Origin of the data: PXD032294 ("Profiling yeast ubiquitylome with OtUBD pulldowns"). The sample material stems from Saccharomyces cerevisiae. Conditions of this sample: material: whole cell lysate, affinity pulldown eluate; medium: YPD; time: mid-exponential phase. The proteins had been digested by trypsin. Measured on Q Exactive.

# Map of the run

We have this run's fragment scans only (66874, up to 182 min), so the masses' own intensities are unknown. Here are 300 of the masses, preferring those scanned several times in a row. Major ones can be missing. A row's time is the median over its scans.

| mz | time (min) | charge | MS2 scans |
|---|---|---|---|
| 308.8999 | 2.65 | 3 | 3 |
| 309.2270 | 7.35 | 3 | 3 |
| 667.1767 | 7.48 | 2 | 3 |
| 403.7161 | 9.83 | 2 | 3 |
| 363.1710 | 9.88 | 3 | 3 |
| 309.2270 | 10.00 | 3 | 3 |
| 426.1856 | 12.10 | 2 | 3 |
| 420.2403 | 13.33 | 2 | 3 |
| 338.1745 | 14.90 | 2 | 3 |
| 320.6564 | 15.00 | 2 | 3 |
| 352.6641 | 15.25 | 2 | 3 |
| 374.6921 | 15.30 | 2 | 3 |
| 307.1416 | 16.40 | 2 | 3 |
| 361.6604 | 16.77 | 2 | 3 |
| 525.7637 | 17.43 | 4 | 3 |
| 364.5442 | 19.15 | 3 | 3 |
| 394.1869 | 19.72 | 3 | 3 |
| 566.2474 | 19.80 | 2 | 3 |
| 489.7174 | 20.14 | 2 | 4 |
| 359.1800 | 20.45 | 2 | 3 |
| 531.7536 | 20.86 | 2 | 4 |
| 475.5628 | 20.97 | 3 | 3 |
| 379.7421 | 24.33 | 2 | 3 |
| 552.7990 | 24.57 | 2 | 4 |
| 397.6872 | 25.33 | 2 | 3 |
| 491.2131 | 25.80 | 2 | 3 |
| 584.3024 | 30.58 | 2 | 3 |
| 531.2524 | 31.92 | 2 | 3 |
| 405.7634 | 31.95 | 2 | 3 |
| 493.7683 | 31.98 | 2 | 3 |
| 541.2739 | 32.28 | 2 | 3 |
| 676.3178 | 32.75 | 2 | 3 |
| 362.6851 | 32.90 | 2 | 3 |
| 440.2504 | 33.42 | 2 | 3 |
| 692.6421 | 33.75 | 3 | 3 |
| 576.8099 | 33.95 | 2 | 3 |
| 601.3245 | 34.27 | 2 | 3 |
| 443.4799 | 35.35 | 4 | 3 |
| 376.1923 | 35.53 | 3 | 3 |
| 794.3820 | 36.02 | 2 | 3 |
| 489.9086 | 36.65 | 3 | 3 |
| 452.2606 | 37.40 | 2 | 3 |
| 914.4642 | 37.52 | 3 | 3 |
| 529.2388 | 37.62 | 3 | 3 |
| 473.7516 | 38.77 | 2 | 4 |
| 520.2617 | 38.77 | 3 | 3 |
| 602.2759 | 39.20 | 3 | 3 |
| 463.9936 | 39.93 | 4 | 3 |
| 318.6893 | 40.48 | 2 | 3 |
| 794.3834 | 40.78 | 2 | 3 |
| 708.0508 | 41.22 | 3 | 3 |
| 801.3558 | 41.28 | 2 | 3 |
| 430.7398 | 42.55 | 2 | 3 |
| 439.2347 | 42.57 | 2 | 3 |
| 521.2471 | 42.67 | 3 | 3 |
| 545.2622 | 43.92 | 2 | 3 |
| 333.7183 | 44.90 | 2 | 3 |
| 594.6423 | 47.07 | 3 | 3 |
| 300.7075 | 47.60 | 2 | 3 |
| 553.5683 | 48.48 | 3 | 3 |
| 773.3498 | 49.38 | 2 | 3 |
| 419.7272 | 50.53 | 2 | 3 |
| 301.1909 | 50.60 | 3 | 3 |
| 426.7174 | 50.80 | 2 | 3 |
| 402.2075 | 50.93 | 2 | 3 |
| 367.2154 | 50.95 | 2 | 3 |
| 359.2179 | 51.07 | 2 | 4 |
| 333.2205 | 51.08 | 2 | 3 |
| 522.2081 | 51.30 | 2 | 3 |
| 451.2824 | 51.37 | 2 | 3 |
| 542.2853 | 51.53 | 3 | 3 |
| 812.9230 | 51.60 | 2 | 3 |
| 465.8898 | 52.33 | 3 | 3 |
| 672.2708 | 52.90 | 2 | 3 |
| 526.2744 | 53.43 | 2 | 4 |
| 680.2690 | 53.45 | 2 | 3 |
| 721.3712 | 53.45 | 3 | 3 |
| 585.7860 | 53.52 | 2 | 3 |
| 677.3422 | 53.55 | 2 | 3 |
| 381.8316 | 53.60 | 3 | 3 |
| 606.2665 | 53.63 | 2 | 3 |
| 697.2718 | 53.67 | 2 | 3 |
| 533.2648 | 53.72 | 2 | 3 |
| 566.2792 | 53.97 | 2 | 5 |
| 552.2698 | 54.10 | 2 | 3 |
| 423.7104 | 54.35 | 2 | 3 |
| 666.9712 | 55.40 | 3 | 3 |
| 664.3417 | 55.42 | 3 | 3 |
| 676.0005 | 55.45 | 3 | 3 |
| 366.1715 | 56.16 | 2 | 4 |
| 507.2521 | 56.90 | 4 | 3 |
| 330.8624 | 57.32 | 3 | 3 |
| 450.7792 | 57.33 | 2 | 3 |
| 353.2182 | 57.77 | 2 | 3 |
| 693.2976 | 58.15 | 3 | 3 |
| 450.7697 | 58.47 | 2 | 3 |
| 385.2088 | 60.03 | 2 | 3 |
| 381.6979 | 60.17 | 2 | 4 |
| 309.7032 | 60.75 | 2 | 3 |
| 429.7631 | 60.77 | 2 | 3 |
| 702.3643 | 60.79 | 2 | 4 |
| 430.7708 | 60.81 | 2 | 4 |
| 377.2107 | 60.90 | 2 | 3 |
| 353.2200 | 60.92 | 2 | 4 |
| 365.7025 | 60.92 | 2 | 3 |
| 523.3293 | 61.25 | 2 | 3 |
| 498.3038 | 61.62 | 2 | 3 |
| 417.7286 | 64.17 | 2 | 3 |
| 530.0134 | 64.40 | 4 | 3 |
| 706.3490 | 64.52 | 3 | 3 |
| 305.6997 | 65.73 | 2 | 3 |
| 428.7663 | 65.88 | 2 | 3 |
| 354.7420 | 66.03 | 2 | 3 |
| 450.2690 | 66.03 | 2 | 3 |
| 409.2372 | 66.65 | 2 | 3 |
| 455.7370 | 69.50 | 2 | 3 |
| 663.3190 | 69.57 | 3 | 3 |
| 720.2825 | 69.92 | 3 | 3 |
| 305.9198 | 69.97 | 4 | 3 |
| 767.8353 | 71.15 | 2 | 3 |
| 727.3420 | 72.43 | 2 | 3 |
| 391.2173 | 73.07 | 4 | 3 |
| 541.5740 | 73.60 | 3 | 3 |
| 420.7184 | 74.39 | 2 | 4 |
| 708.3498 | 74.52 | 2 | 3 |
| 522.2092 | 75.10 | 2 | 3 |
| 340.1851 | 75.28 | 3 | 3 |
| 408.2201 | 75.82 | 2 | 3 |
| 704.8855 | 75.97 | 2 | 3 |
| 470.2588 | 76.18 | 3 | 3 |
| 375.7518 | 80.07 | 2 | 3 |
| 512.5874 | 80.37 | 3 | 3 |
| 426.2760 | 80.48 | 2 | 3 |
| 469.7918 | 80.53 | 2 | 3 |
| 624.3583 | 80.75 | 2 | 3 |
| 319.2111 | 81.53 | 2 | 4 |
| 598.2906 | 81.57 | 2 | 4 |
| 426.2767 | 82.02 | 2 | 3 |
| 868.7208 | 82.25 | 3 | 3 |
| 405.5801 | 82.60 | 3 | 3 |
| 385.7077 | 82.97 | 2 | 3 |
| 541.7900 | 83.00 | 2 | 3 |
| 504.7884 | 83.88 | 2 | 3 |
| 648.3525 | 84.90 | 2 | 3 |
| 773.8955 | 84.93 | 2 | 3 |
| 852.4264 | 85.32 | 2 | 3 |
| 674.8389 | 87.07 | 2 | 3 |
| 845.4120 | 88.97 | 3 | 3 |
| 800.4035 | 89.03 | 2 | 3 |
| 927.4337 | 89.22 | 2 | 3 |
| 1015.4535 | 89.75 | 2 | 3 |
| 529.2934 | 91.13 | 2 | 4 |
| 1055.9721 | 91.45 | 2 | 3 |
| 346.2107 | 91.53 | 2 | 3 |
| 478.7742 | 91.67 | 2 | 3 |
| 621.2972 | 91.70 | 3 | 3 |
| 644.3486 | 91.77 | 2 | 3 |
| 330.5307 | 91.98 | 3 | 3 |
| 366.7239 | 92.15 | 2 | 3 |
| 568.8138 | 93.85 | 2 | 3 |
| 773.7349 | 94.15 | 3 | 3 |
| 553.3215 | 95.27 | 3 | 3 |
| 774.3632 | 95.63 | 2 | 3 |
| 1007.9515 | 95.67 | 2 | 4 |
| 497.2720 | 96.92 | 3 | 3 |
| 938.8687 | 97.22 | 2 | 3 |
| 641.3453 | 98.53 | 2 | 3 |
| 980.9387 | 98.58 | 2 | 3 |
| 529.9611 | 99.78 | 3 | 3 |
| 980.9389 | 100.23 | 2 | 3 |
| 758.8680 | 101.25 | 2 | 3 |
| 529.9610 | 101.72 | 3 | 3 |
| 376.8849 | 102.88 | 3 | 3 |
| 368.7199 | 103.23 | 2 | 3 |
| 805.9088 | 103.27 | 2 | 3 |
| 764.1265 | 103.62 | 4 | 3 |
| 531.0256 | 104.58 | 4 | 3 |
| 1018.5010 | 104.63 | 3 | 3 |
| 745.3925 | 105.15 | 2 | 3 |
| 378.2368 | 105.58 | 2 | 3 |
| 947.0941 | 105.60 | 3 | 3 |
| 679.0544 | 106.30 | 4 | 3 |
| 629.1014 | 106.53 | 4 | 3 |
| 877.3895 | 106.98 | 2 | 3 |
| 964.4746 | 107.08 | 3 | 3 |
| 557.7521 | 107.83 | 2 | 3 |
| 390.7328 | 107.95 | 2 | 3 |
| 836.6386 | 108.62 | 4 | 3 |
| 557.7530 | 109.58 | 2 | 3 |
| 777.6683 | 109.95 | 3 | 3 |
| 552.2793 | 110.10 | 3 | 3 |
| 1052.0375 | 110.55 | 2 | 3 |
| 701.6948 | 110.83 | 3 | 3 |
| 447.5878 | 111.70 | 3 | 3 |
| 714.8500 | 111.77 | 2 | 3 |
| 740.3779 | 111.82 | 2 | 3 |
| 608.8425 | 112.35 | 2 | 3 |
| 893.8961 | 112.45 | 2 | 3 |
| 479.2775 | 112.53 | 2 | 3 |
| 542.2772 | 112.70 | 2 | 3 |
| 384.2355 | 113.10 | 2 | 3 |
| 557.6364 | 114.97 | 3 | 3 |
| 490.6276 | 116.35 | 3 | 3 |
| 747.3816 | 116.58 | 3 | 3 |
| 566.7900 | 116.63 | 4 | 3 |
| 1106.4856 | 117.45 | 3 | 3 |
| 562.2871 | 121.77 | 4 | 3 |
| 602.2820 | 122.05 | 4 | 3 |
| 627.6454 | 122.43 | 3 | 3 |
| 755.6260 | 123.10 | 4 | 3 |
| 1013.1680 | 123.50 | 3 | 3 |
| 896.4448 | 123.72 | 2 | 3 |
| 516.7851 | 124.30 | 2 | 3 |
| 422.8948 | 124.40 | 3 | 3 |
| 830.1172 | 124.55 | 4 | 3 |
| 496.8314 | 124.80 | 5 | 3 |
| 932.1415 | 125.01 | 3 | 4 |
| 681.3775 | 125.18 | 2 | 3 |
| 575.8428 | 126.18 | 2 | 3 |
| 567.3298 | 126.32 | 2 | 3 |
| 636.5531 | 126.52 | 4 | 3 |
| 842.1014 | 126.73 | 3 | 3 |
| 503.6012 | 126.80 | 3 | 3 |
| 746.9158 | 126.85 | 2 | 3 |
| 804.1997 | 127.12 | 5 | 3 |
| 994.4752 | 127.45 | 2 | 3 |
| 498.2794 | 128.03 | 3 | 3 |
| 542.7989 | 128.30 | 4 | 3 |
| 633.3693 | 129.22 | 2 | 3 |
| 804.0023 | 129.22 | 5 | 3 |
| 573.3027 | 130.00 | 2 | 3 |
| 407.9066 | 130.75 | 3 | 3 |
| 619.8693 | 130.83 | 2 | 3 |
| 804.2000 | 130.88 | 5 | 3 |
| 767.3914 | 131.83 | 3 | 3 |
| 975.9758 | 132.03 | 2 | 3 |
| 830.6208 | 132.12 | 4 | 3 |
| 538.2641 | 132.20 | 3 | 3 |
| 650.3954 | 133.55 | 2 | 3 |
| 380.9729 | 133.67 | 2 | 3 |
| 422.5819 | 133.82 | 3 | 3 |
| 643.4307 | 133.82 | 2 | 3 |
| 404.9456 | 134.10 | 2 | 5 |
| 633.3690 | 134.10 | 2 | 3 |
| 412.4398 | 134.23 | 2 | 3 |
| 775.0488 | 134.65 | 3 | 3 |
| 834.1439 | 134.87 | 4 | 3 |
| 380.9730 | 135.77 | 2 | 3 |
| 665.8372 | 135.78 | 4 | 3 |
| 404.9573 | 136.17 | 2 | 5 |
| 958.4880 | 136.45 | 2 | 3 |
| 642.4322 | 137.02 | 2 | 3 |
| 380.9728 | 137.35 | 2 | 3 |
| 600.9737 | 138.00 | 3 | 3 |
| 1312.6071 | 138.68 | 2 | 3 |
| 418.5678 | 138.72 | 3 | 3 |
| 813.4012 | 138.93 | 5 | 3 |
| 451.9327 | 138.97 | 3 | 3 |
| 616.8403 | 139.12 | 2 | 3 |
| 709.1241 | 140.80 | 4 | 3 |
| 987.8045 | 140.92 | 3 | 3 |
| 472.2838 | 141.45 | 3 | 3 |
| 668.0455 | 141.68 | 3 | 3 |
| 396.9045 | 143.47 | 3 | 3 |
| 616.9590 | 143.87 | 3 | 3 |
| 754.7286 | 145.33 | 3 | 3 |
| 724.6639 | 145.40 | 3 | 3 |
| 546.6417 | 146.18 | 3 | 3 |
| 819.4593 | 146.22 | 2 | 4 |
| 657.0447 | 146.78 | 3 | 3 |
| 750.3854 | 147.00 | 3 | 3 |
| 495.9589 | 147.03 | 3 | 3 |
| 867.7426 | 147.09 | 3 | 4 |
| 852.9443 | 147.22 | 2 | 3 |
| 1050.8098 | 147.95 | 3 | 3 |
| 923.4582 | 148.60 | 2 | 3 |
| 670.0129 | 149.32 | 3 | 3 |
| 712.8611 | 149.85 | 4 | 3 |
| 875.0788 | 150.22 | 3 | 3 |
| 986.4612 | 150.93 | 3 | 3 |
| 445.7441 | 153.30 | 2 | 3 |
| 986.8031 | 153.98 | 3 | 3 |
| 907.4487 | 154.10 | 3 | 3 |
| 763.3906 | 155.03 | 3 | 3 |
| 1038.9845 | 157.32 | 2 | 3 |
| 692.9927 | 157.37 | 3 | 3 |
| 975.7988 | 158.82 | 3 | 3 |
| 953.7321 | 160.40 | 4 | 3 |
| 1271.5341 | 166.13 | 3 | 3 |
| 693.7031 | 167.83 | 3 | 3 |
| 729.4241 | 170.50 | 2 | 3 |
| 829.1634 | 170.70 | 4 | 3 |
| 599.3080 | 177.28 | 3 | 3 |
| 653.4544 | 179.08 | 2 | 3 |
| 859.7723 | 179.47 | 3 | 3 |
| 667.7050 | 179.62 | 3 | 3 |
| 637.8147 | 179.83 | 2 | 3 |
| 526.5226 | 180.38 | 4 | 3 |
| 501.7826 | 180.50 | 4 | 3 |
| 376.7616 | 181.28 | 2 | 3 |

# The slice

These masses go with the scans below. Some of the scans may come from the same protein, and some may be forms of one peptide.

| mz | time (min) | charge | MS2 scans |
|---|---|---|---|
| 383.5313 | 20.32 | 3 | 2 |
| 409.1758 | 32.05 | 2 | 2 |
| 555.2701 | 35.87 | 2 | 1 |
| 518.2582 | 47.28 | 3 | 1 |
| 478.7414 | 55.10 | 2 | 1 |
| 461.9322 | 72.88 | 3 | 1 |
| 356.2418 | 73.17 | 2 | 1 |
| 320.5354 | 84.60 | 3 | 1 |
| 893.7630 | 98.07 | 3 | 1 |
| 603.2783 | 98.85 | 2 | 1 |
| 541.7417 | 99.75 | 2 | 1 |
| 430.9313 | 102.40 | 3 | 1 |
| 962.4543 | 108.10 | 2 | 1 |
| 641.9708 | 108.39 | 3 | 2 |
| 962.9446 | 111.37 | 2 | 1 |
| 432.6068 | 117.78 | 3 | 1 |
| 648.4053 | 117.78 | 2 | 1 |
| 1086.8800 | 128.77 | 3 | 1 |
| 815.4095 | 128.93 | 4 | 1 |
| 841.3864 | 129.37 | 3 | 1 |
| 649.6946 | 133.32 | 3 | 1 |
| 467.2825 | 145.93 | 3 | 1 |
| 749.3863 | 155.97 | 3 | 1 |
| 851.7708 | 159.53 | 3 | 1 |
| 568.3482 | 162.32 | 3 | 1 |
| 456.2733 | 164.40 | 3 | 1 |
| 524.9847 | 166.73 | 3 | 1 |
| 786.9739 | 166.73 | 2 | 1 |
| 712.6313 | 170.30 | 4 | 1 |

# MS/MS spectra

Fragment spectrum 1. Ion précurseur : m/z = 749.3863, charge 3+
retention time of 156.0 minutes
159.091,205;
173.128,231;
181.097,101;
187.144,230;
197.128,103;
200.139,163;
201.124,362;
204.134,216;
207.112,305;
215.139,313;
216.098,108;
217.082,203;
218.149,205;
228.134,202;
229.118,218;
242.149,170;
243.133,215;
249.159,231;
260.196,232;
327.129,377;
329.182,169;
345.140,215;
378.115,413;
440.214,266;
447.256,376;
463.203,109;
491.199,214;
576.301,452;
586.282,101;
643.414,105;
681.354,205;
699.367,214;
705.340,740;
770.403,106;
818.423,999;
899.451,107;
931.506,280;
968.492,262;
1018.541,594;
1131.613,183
Peptide call: ESQIQLAESELSLLEETQAK (prob. 99%)
Ion assignments:
818.423: y7
705.340: y6
1018.541: y9
576.301: y5
327.129: b3-H2O
447.256: y4
201.124: y2-NH3
215.139: EL-CO internal
931.506: y8
440.214: b4-H2O
243.133: EL internal
345.140: b3
699.367: b6
218.149: y2
681.354: b6-H2O
217.082: b2
242.149: QI internal
329.182: y3-NH3
200.139: y2-H2O
216.098: SQ internal
899.451: b8
770.403: b7
586.282: b5

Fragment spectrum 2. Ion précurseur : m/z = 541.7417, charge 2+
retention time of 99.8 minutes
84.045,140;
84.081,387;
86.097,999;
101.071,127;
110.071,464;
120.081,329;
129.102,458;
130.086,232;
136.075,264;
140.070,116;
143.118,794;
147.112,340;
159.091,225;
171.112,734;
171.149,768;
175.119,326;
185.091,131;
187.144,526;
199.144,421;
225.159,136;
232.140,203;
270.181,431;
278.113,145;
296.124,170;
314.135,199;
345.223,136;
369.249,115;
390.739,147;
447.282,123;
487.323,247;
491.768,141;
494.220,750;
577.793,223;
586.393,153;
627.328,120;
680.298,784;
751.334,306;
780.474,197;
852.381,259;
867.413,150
Peptide call: ETTAWC(mmts)IGR (prob. 99%)
Ion assignments:
86.097: imm. L/I
680.298: y5
494.220: y4
175.119: y1
751.334: y6
852.381: y7
159.091: imm. W
232.140: y2
314.135: b3-H2O
84.045: imm. E-H2O
345.223: y3

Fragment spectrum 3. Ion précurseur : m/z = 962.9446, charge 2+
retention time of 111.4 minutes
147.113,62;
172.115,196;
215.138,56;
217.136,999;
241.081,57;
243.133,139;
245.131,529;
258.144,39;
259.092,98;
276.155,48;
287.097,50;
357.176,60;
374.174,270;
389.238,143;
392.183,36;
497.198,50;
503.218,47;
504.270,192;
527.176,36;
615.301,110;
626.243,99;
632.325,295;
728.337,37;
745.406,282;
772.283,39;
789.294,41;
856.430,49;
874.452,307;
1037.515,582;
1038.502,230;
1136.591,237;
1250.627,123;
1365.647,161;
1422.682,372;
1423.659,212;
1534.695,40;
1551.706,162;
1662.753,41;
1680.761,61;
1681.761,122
Peptide call: MLEEGN(deam)NVYEIQDLEK (prob. 90%); MLEEGNN(deam)VYEIQDLEK (prob. 5%)
The site of the modification is ambiguous.
Ion assignments under the best match:
217.136: a2
1037.515: y8
245.131: b2
1422.682: y12
874.452: y7
632.325: y5
745.406: y6
374.174: b3
1136.591: y9
504.270: y4
1551.706: y13
1365.647: y11
389.238: y3
243.133: LE internal
1250.627: y10
1681.761: y14 iso1
615.301: y5-NH3
259.092: EE internal
147.113: y1
1680.761: y14
357.176: IQD internal
241.081: EE-H2O internal
215.138: LE-CO internal
287.097: GN(deam)N internal
276.155: y2
503.218: b4
1662.753: y14-H2O
1534.695: y13-NH3
258.144: y2-H2O
772.283: b7-NH3
392.183: VYE internal

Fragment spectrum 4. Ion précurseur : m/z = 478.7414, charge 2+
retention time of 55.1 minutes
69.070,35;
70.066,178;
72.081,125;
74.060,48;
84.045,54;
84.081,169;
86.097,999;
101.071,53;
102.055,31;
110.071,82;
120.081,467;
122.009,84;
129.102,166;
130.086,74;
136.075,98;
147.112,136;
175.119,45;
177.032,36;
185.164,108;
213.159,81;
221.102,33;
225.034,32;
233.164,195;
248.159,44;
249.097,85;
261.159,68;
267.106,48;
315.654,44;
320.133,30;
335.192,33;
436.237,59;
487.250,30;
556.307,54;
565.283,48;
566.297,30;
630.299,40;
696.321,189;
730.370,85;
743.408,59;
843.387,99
Peptide call: IFMETSTK (prob. 99%)
Ion assignments:
86.097: imm. L/I
120.081: imm. F
233.164: a2
696.321: y6
84.081: imm. K-NH3
129.102: y1-H2O
147.112: y1
843.387: y7
130.086: y1-NH3
261.159: b2
436.237: y4
84.045: imm. E-H2O
74.060: imm. T
565.283: y5
248.159: y2
335.192: y3
102.055: imm. E

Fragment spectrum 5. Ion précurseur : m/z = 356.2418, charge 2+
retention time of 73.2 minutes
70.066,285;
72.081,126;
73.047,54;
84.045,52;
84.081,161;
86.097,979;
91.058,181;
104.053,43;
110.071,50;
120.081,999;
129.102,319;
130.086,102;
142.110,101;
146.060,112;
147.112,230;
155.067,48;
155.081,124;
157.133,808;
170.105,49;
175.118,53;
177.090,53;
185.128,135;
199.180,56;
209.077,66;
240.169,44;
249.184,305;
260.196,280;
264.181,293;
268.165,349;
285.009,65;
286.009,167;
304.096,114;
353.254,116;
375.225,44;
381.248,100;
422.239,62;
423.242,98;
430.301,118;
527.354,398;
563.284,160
Peptide call: AIPGIIK (prob. 95%)
Ion assignments:
86.097: imm. L/I
157.133: a2
527.354: y5
268.165: IPG internal
129.102: y1-H2O
264.181: y5++
70.066: imm. P
260.196: y2
147.112: y1
84.081: imm. K-NH3
185.128: b2
155.081: PG internal
430.301: y4
130.086: y1-NH3
381.248: IPGI internal

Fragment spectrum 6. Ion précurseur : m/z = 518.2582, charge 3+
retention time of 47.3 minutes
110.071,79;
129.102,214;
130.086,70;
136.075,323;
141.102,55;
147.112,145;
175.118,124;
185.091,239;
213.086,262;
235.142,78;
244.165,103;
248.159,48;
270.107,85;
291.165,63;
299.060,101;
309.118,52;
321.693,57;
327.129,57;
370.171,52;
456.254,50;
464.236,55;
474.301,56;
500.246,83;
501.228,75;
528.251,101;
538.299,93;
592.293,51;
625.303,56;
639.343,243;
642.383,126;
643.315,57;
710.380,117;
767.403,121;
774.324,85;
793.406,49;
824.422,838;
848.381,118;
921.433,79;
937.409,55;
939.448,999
Peptide call: LRGEYNDLQSETK (prob. 95%)
Ion assignments:
136.075: imm. Y
129.102: y1-H2O
147.112: y1
848.381: b7
130.086: y1-NH3
464.236: y4
592.293: y5
456.254: b4
248.159: y2

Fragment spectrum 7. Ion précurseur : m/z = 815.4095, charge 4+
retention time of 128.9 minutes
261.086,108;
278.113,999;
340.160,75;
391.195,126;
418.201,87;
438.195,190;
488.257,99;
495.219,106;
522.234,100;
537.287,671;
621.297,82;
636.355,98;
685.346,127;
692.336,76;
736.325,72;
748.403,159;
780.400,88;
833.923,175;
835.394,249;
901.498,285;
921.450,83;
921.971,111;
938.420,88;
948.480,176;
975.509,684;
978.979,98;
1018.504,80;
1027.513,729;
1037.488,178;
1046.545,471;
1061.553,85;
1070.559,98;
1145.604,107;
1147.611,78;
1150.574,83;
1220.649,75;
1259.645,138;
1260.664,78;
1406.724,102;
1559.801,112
Peptide call: TTPAGPDPSNVILQSNPYFNVAPNQVPQHR (prob. 90%)
Ion assignments:
975.509: y8
537.287: y4
1046.545: y9
438.195: PAGPD internal
1037.488: b11
833.923: y14++
1259.645: y11
1145.604: y10
1406.724: y12
522.234: NPYF internal
488.257: y8++
636.355: y5
938.420: b10
1150.574: b12
621.297: PYFNV internal
692.336: PYFNVA internal
340.160: PNQ internal

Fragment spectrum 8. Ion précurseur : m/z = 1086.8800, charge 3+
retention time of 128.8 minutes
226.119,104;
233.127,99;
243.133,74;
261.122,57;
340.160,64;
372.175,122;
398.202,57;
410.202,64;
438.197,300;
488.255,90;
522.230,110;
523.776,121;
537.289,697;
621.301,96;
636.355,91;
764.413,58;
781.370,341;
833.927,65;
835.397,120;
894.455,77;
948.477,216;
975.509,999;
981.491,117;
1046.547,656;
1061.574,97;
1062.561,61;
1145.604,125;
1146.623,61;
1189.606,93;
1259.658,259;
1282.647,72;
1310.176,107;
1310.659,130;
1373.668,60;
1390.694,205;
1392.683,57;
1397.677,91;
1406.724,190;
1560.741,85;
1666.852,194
Same neutral mass as scan 7, at another charge and at about the same time. The peaks in common include scan 7's y5, y8, y8++, y9, y10, y11, y12 and y14++.
Peptide call: TTPAGPDPSNVILQSNPYFNVAPNQVPQHR (prob. 90%)
Ion assignments:
975.509: y8
537.289: y4
1046.547: y9
438.197: PAGPD internal
1259.658: y11
1666.852: y14
1406.724: y12
1145.604: y10
523.776: y9++
522.230: NPYF internal
1310.176: y23++
226.119: PQ internal
233.127: PY-CO internal
621.301: PYFNV internal
636.355: y5
488.255: y8++
833.927: y14++
340.160: PNQ internal
410.202: b5-H2O
764.413: y6
261.122: PY internal
398.202: PSNV internal
Probably co-isolated: IEELQYDSTLSLPSSEFSK (2+), giving b2 243.133, b3 372.175, y7 781.370, y8 894.455, y9 981.491, y12 1282.647, b12 1392.683, y13 1397.677, y14 1560.741

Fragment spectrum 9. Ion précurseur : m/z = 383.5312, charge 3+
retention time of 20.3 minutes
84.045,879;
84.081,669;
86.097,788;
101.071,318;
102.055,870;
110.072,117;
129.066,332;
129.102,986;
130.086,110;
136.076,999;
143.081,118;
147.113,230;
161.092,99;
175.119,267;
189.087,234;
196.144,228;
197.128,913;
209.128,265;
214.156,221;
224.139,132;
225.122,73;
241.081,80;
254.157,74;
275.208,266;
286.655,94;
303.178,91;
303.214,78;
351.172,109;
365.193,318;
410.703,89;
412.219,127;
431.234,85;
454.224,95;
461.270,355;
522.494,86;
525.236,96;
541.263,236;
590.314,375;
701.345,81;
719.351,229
Peptide call: QISTEEGEKK (prob. 99%)
Ion assignments:
129.102: y1-H2O
84.045: imm. E-H2O
102.055: imm. E
86.097: imm. L/I
84.081: imm. K-NH3
590.314: y5
461.270: y4
101.071: a1
275.208: y2
541.263: b5-H2O
147.113: y1
719.351: y6
214.156: a2
224.139: b2-H2O
412.219: b4-H2O
130.086: y1-NH3
351.172: y6-H2O++
454.224: y8++
286.655: y5-H2O++
410.703: y7++
701.345: y6-H2O
225.122: b2-NH3

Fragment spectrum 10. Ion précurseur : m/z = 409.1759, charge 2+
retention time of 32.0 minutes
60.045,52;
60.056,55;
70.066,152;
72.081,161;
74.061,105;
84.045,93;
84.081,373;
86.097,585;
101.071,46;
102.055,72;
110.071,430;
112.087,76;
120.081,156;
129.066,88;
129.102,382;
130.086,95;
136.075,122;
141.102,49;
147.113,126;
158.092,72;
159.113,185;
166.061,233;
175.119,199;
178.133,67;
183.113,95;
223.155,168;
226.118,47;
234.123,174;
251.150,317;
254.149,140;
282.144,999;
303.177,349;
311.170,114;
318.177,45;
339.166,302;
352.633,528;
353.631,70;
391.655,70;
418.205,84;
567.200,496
Peptide call: LHC(mmts)DGAR (prob. 99%)
Ion assignments:
86.097: imm. L/I
352.633: y6++
567.200: y5
110.071: imm. H
303.177: y3
251.150: b2
175.119: y1
223.155: a2
129.066: GA internal
418.205: y4
112.087: imm. R-NH3
158.092: y1-NH3
101.071: GA-CO internal

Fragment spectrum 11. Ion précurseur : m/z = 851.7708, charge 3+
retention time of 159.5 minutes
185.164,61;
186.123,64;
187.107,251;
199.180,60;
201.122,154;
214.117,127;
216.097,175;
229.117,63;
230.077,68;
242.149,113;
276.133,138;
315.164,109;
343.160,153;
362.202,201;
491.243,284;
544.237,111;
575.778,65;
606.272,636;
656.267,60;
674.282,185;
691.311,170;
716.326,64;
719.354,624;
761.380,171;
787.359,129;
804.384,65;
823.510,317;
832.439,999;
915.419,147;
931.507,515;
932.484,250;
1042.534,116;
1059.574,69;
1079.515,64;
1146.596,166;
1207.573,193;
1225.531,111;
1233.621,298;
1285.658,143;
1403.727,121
Peptide call: LSNDNFLQFAGLSSQVLIDENTK (prob. 90%)
Ion assignments:
832.439: y7
606.272: y5
719.354: y6
931.507: y8
1233.621: y11
491.243: y4
362.202: y3
1207.573: b11
674.282: b6-NH3
216.097: SQ internal
691.311: b6
1146.596: y10
201.122: b2
915.419: b8-NH3
276.133: QF internal
787.359: b7-NH3
1403.727: y13
1042.534: y9-NH3
242.149: LQ internal
544.237: b5
315.164: b3
1059.574: y9
230.077: ND internal
804.384: b7
1079.515: b9
229.117: ID internal

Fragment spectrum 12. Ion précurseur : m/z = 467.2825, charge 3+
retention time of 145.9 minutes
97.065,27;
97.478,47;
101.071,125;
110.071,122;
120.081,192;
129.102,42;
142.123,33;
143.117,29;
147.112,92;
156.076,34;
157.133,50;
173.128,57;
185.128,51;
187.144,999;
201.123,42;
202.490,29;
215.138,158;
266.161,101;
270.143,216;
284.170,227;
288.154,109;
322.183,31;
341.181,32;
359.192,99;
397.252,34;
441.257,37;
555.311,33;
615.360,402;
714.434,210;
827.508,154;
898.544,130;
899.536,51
Peptide call: TLSSLALVFALHK (prob. 99%)
Ion assignments:
187.144: a2
615.360: y5
284.170: y2
270.143: LSS-H2O internal
714.434: y6
120.081: imm. F
215.138: b2
827.508: y7
898.544: y8
110.071: imm. H
288.154: LSS internal
266.161: y2-H2O
359.192: SSLA internal
147.112: y1
173.128: LS-CO internal
185.128: LA internal
157.133: LA-CO internal
129.102: y1-H2O
201.123: LS internal
441.257: y8-NH3++
397.252: y3
555.311: b6-H2O
322.183: ALH internal

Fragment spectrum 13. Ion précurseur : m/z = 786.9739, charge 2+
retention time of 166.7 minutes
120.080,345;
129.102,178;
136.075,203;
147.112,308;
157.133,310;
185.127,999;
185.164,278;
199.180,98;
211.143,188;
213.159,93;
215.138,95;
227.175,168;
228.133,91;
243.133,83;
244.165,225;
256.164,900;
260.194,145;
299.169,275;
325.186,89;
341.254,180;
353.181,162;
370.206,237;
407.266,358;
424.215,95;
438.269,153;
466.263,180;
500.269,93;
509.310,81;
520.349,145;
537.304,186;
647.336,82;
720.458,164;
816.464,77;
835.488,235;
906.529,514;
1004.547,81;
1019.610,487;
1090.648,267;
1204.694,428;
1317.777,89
Peptide call: LAALNALADSLIFIK (prob. 99%)
Ion assignments:
185.127: b2
256.164: b3
906.529: y8
1019.610: y9
1204.694: y11
407.266: y3
120.080: imm. F
157.133: a2
147.112: y1
299.169: ALN internal
1090.648: y10
370.206: AALN internal
835.488: y7
537.304: b6-NH3
466.263: b5-NH3
129.102: y1-H2O
227.175: LI internal
720.458: y6
520.349: y4
260.194: y2
199.180: LI-CO internal
228.133: LN internal
1317.777: y12

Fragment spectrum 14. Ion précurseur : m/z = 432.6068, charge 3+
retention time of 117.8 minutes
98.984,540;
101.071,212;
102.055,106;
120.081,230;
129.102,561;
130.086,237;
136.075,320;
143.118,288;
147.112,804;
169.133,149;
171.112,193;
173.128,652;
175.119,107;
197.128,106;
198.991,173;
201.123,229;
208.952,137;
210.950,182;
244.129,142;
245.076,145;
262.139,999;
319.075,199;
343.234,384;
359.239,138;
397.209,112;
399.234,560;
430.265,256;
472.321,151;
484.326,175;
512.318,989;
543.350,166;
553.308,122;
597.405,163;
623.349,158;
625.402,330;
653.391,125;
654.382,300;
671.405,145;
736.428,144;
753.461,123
Peptide call: RLELLQLSPVK (prob. 99%)
Ion assignments:
512.318: b4
147.112: y1
173.128: LS-CO internal
129.102: y1-H2O
399.234: b3
343.234: y3
625.402: b5
654.382: y6-NH3
430.265: y4
130.086: y1-NH3
201.123: LS internal
101.071: imm. Q
484.326: a4
543.350: y5
597.405: a5
169.133: PV-CO internal
671.405: y6
736.428: b6-NH3
653.391: y6-H2O
753.461: b6
102.055: imm. E
197.128: PV internal

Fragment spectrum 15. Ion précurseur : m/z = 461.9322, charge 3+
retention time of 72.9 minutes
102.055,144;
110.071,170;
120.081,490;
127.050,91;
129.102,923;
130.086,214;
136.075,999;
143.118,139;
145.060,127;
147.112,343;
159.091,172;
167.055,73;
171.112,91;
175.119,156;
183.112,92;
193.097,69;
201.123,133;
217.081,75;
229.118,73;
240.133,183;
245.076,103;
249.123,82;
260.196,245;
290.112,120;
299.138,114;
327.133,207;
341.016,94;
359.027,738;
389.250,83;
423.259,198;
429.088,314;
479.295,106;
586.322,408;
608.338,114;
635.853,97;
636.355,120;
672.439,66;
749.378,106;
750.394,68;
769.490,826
Peptide call: IDEEKPGLIITR (prob. 99%)
Ion assignments:
769.490: y7
175.119: y1
102.055: imm. E
201.123: a2
636.355: y11++ iso1
635.853: y11++
389.250: y3
229.118: b2
672.439: y6

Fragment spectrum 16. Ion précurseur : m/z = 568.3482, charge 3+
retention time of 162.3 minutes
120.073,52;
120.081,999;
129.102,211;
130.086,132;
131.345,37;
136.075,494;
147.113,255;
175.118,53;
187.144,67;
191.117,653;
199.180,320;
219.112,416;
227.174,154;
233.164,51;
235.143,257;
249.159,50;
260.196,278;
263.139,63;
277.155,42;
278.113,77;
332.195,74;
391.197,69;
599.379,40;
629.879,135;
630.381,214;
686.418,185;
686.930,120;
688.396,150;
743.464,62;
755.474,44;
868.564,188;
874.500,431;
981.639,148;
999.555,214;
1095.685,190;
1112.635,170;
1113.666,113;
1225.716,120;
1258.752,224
Peptide call: AFIIYNILRPLELK (prob. 99%)
Ion assignments:
120.081: imm. F
191.117: a2
136.075: imm. Y
219.112: b2
199.180: II-CO internal
260.196: y2
147.113: y1
1258.752: y10
129.102: y1-H2O
1095.685: y9
868.564: y7
686.418: y11++
227.174: II internal
981.639: y8
629.879: y10++
130.086: y1-NH3
278.113: YN internal
332.195: b3
391.197: IYN internal
249.159: IY-CO internal
755.474: y6
277.155: IY internal
599.379: y5

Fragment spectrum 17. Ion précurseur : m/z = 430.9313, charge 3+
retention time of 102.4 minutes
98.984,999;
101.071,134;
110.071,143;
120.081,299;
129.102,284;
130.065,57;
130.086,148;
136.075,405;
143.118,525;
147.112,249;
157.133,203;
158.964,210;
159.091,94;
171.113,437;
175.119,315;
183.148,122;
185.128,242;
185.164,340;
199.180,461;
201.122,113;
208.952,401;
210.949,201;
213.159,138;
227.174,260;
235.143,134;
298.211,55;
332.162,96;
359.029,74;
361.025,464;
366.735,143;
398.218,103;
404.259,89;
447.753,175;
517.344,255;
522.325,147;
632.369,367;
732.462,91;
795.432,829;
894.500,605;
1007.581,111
Peptide call: VAIIVYDITKR (prob. 99%)
Ion assignments:
795.432: y6
894.500: y7
143.118: a2
199.180: II-CO internal
171.113: b2
136.075: imm. Y
632.369: y5
185.164: IV-CO internal
175.119: y1
227.174: II internal
517.344: y4
185.128: AI internal
157.133: AI-CO internal
447.753: y7++
213.159: IV internal
1007.581: y8
398.218: y6++
404.259: y3
298.211: AII internal

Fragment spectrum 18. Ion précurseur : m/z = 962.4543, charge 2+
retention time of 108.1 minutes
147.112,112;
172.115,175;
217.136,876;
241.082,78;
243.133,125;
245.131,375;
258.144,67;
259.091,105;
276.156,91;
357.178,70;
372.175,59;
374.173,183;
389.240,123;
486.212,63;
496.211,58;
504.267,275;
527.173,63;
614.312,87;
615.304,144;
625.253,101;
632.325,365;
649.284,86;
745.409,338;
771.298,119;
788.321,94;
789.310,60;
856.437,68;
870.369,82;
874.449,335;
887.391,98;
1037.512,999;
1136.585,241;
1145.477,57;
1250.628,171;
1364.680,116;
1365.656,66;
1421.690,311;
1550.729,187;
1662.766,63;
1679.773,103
Relative to scan 3, the neutral mass is about 0.98 Da lighter. Shared peaks include that scan's y3, y4, y5, y6, y7, y8, y9 and y10. Moved by the same mass: scan 3's y11 to 1364.680, y12 to 1421.690, y13 to 1550.729, y14 to 1679.773.
Peptide call: MLEEGNNVYEIQDLEK (prob. 99%)
Ion assignments:
1037.512: y8
217.136: a2
245.131: b2
632.325: y5
745.409: y6
874.449: y7
1421.690: y12
504.267: y4
1136.585: y9
1550.729: y13
374.173: b3
1250.628: y10
615.304: y5-NH3
243.133: LE internal
389.240: y3
771.298: b7-NH3
1364.680: y11
147.112: y1
259.091: EE internal
1679.773: y14
887.391: b8
788.321: b7
276.156: y2
614.312: y5-H2O
870.369: b8-NH3
241.082: EE-H2O internal
357.178: IQD internal
856.437: y7-H2O
258.144: y2-H2O
1662.766: y14-NH3
372.175: LEE internal

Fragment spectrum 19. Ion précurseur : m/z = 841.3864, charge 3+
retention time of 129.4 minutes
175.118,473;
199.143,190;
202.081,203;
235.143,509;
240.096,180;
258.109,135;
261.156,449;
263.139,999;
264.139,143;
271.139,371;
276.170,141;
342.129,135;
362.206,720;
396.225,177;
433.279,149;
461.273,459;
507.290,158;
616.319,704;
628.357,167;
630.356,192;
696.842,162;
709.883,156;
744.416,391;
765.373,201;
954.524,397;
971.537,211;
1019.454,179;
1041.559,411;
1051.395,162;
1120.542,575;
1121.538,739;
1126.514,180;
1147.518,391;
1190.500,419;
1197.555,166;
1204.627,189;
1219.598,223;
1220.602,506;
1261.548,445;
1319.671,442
Peptide call: FKSPDESVEQLADYM(ox)EEFVNK at M+1 (prob. 90%)
Ion assignments:
261.156: y2
1261.548: y10
1190.500: y9
1147.518: b10
765.373: y6
1019.454: b9
507.290: y4
276.170: b2

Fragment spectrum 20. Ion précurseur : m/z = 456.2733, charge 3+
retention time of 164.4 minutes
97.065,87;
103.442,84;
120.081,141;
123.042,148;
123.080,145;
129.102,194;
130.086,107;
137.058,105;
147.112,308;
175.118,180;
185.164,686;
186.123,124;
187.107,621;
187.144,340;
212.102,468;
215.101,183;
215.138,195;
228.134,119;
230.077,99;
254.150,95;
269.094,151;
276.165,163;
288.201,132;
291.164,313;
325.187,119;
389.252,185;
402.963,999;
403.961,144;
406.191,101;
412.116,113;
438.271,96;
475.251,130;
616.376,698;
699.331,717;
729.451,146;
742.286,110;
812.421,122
Peptide call: DVVPNLLNLLTR (prob. 99%)
Ion assignments:
616.376: y5
187.107: a2
389.252: y3
215.101: b2
175.118: y1
276.165: y2
729.451: y6
186.123: y3-H2O++
325.187: PNL internal
438.271: PNLL internal

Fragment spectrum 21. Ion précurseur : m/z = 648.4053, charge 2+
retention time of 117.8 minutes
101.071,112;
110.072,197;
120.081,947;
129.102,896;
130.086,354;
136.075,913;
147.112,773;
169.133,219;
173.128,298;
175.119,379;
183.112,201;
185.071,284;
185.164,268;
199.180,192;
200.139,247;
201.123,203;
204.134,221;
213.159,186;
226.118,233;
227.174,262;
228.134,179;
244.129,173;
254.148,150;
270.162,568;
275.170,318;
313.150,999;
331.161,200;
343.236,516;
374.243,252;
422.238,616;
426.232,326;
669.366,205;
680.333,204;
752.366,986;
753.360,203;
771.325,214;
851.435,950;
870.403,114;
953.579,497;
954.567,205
Peptide call: RLELLQLSPVK (prob. 60%)
Ion assignments:
129.102: y1-H2O
147.112: y1
343.236: y3
953.579: b8
130.086: y1-NH3
101.071: imm. Q

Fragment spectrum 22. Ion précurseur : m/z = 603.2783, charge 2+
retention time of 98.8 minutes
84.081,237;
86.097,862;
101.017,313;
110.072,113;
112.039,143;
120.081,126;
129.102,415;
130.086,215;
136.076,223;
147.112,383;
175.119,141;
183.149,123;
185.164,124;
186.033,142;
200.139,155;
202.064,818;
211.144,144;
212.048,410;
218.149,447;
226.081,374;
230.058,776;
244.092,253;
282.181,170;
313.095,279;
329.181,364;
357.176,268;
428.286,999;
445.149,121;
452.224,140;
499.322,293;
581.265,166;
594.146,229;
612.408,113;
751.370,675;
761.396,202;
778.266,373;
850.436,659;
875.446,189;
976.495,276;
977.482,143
Peptide call: unassigned

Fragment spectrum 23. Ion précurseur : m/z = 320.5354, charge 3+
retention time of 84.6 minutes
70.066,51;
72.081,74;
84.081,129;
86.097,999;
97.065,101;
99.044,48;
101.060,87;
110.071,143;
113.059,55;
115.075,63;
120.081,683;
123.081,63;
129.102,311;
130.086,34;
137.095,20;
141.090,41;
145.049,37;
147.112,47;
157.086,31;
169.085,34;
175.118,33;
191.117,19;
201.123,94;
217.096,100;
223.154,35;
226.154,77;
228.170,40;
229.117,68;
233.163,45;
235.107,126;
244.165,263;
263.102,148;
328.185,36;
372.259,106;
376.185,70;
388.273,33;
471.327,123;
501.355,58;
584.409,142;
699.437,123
Peptide call: LFDLVKPK (prob. 99%)
Ion assignments:
86.097: imm. L/I
120.081: imm. F
129.102: y1-H2O
244.165: y2
263.102: FD internal
584.409: y5
84.081: imm. K-NH3
235.107: FD-CO internal
699.437: y6
471.327: y4
372.259: y3
201.123: DL-CO internal
226.154: y2-H2O
72.081: imm. V
376.185: b3
229.117: DL internal
70.066: imm. P
147.112: y1
233.163: a2
228.170: VK internal
328.185: DLV internal
130.086: y1-NH3

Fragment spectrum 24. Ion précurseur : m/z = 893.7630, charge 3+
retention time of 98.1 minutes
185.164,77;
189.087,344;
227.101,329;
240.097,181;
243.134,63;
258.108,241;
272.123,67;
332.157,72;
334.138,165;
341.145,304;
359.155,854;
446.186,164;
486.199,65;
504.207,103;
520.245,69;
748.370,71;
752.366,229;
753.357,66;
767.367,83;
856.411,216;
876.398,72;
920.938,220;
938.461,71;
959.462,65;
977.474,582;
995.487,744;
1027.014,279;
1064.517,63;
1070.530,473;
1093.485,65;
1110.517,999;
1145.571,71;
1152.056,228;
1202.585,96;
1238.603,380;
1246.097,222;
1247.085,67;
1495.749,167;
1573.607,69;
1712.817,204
Peptide call: STSTYSVIESESGLKN(deam)GSVSNNYVR (prob. 99%)
Ion assignments:
1110.517: y10
359.155: b4-H2O
995.487: y9
977.474: y18++
1070.530: y20++
1238.603: y11
189.087: b2
1027.014: y19++
258.108: b3-H2O
752.366: y6
1152.056: y21++
1246.097: y23++
920.938: y17++
856.411: y16++
1495.749: y14
1202.585: y22++
748.370: y14++
938.461: y8
1093.485: y10-NH3
243.134: IE internal

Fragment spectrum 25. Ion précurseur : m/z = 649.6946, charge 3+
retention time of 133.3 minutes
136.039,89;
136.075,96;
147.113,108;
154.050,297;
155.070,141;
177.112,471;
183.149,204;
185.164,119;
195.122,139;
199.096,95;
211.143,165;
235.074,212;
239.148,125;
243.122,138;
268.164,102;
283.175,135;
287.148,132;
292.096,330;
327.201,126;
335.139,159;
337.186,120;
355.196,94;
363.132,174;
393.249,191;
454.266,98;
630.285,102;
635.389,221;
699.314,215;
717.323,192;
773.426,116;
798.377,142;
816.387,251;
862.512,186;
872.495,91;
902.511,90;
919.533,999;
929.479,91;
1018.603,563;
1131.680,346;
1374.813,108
Peptide call: SM(ox)GAPIGSVLVGNLK(gg)FVK (prob. 90%)
Ion assignments:
919.533: y7
1018.603: y8
1131.680: y9
292.096: b3
816.387: b9
635.389: y4
699.314: b8-H2O
235.074: b2
183.149: PI-CO internal
717.323: b8
393.249: y3
862.512: y6
363.132: b4
211.143: PI internal
335.139: a4
798.377: b9-H2O
1374.813: y12
147.113: y1
630.285: b7
268.164: PIG internal
454.266: PIGSV internal
355.196: PIGS internal
929.479: b10
902.511: y7-NH3

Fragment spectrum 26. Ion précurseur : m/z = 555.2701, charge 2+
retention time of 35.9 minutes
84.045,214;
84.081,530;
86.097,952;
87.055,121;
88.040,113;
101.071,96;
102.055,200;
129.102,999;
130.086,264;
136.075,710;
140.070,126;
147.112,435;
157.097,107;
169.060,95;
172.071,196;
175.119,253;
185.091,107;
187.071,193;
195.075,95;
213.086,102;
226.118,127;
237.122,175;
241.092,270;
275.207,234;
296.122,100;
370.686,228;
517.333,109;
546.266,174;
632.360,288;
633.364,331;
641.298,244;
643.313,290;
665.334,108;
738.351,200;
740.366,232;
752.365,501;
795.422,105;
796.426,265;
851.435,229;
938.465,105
Peptide call: NGSVSNNYVR (prob. 99%)
Ion assignments:
136.075: imm. Y
752.365: y6
241.092: b3-H2O
175.119: y1
851.435: y7
172.071: b2
546.266: precursor-H2O++
87.055: a1
665.334: y5
938.465: y8

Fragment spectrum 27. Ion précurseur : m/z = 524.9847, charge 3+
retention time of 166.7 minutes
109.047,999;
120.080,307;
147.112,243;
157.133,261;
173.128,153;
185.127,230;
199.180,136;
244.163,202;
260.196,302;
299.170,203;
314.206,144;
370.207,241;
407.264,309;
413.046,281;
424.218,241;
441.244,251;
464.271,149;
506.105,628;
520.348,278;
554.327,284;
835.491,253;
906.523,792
The same neutral mass as scan 13, in a different charge state and at about the same time. Recurring here: that scan's b2, y1, y2, y3, y4, y7 and y8.
Peptide call: LAALNALADSLIFIK (prob. 99%)
Ion assignments:
906.523: y8
407.264: y3
120.080: imm. F
260.196: y2
554.327: b6
520.348: y4
157.133: a2
835.491: y7
147.112: y1
370.207: AALN internal
185.127: b2
299.170: ALN internal
314.206: SLI internal

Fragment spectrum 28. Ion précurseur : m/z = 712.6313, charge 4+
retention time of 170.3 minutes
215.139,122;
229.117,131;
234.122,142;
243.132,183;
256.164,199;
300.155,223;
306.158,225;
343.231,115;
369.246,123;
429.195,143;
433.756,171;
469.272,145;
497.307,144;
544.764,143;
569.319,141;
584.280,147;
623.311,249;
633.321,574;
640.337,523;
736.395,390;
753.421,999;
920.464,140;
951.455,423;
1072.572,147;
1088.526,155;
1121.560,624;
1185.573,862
Peptide call: IANAAAQLIAAIADIELPHGAW(kyn)PELM(ox)K (prob. 40%)
Ion assignments:
753.421: b8
1185.573: y10
1121.560: y10-CH4SO
633.321: y5
640.337: b7
951.455: y8
736.395: b8-NH3
623.311: b7-NH3
300.155: IAD internal
256.164: IAA internal
243.132: IE internal
1088.526: y9
584.280: y10-H2O++
429.195: ADIE internal
544.764: y9++
920.464: y16++
229.117: DI internal
369.246: LIAA internal
215.139: IE-CO internal
343.231: y3-CH4SO

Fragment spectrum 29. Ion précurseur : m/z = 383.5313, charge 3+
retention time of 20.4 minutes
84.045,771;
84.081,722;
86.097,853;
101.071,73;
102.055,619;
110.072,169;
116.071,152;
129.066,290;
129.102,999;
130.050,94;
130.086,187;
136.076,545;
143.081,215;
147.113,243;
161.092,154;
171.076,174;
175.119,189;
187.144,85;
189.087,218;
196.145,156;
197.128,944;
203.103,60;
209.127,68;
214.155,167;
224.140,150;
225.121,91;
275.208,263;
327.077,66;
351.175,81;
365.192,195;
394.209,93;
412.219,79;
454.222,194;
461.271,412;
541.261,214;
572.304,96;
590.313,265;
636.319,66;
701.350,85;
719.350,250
Same precursor as scan 9 and at about the same time. Shared peaks include scan 9's y1, y2, y4, y5, y6 and y8++.
Peptide call: QISTEEGEKK (prob. 99%)
Ion assignments:
129.102: y1-H2O
86.097: imm. L/I
84.045: imm. E-H2O
84.081: imm. K-NH3
102.055: imm. E
461.271: y4
590.313: y5
275.208: y2
719.350: y6
147.113: y1
541.261: b5-H2O
454.222: y8++
130.086: y1-NH3
214.155: a2
224.140: b2-H2O
572.304: y5-H2O
225.121: b2-NH3
701.350: y6-H2O
351.175: y6-H2O++
412.219: b4-H2O
101.071: a1

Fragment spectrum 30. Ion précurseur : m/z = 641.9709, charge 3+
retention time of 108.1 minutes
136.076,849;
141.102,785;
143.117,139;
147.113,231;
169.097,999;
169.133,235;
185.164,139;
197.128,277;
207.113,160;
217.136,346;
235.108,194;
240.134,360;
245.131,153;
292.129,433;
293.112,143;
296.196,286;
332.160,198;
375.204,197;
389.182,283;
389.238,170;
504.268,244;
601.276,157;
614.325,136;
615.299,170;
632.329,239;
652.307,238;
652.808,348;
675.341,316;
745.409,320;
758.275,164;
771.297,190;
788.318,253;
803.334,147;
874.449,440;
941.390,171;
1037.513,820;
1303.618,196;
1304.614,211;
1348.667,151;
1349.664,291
Same neutral mass as scan 18, in a different charge state and at about the same time. Shared peaks include that scan's b7, y1, y3, y4, y5, y6, y7 and y8.
Peptide call: MLEEGNNVYEIQDLEK (prob. 99%)
Ion assignments:
136.076: imm. Y
1037.513: y8
874.449: y7
217.136: a2
745.409: y6
788.318: b7
504.268: y4
632.329: y5
147.113: y1
771.297: b7-NH3
389.238: y3
615.299: y5-NH3
245.131: b2

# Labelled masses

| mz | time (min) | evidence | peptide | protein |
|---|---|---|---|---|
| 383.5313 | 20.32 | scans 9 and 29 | QISTEEGEKK | YPT6 |
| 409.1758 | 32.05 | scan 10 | LHC(mmts)DGAR | GLY1 |
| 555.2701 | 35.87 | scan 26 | NGSVSNNYVR | TOS7 |
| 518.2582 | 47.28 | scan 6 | LRGEYNDLQSETK | SMC4 |
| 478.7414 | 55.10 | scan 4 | IFMETSTK | YPT6 |
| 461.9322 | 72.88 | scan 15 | IDEEKPGLIITR | SMC4 |
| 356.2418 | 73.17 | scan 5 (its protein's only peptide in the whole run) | AIPGIIK | SFH5 (rests on one peptide) |
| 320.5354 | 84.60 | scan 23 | LFDLVKPK | SMC4 |
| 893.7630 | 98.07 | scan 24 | STSTYSVIESESGLKN(deam)GSVSNNYVR | TOS7 |
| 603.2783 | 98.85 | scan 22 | unknown | - |
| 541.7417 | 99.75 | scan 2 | ETTAWC(mmts)IGR | KAP95 |
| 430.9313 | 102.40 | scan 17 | VAIIVYDITKR | YPT6 |
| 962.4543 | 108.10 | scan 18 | MLEEGNNVYEIQDLEK | FCY2 |
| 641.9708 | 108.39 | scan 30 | MLEEGNNVYEIQDLEK | FCY2 |
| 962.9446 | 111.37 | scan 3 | MLEEGN(deam)NVYEIQDLEK (site uncertain) | FCY2 |
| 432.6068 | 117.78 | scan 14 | RLELLQLSPVK | SMC4 |
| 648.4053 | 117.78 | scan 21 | RLELLQLSPVK (uncertain) | SMC4, if the peptide is right |
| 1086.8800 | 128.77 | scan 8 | TTPAGPDPSNVILQSNPYFNVAPNQVPQHR | TOS7 |
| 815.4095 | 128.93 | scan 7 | TTPAGPDPSNVILQSNPYFNVAPNQVPQHR | TOS7 |
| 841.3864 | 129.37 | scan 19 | FKSPDESVEQLADYM(ox)EEFVNK at M+1 | GSY1 |
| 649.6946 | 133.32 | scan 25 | SM(ox)GAPIGSVLVGNLK(gg)FVK | GLY1 |
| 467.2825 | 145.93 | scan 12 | TLSSLALVFALHK | SMC4 |
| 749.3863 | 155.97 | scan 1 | ESQIQLAESELSLLEETQAK | SMC4 |
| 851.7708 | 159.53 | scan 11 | LSNDNFLQFAGLSSQVLIDENTK | KAP95 |
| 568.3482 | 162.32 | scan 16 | AFIIYNILRPLELK | FCY2 |
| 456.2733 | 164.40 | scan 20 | DVVPNLLNLLTR | KAP95 |
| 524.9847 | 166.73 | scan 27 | LAALNALADSLIFIK | KAP95 |
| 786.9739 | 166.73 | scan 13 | LAALNALADSLIFIK | KAP95 |
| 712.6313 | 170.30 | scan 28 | IANAAAQLIAAIADIELPHGAW(kyn)PELM(ox)K (only a guess) | KAP95, if the peptide is right |

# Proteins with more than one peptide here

- Scans 1, 6, 12, 14, 15 and 23: 6 peptides of Structural maintenance of chromosomes protein 4 (SMC4, Q12267). These scans cover residues 121-131, 249-260, 569-588, 764-771, 941-953 and 1329-1341 of its 1418 residues. Scan 21 may belong here too.
- Scans 2, 11, 13, 20 and 27: 4 peptides of Importin subunit beta-1 (KAP95, Q06142). These scans cover residues 32-54, 199-213, 324-335 and 429-437 of its 861 residues. Scan 28 may belong here too.
- Scans 3, 16, 18 and 30: 2 peptides of Purine-cytosine permease FCY2 (FCY2, P17064). These scans cover residues 1-16 and 516-529 of its 533 residues.
- Scans 4, 9, 17 and 29: 3 peptides of GTP-binding protein YPT6 (YPT6, Q99260). These scans cover residues 85-95, 133-142 and 150-157 of its 215 residues.
- Scans 7, 8, 24 and 26: 3 peptides of Uncharacterized membrane protein TOS7 (TOS7, Q08157). These scans cover residues 306-330 and 472-501 of its 551 residues.
- Scans 10 and 25: 2 peptides of Low specificity L-threonine aldolase (GLY1, P37303). These scans cover residues 179-185 and 214-231 of its 387 residues.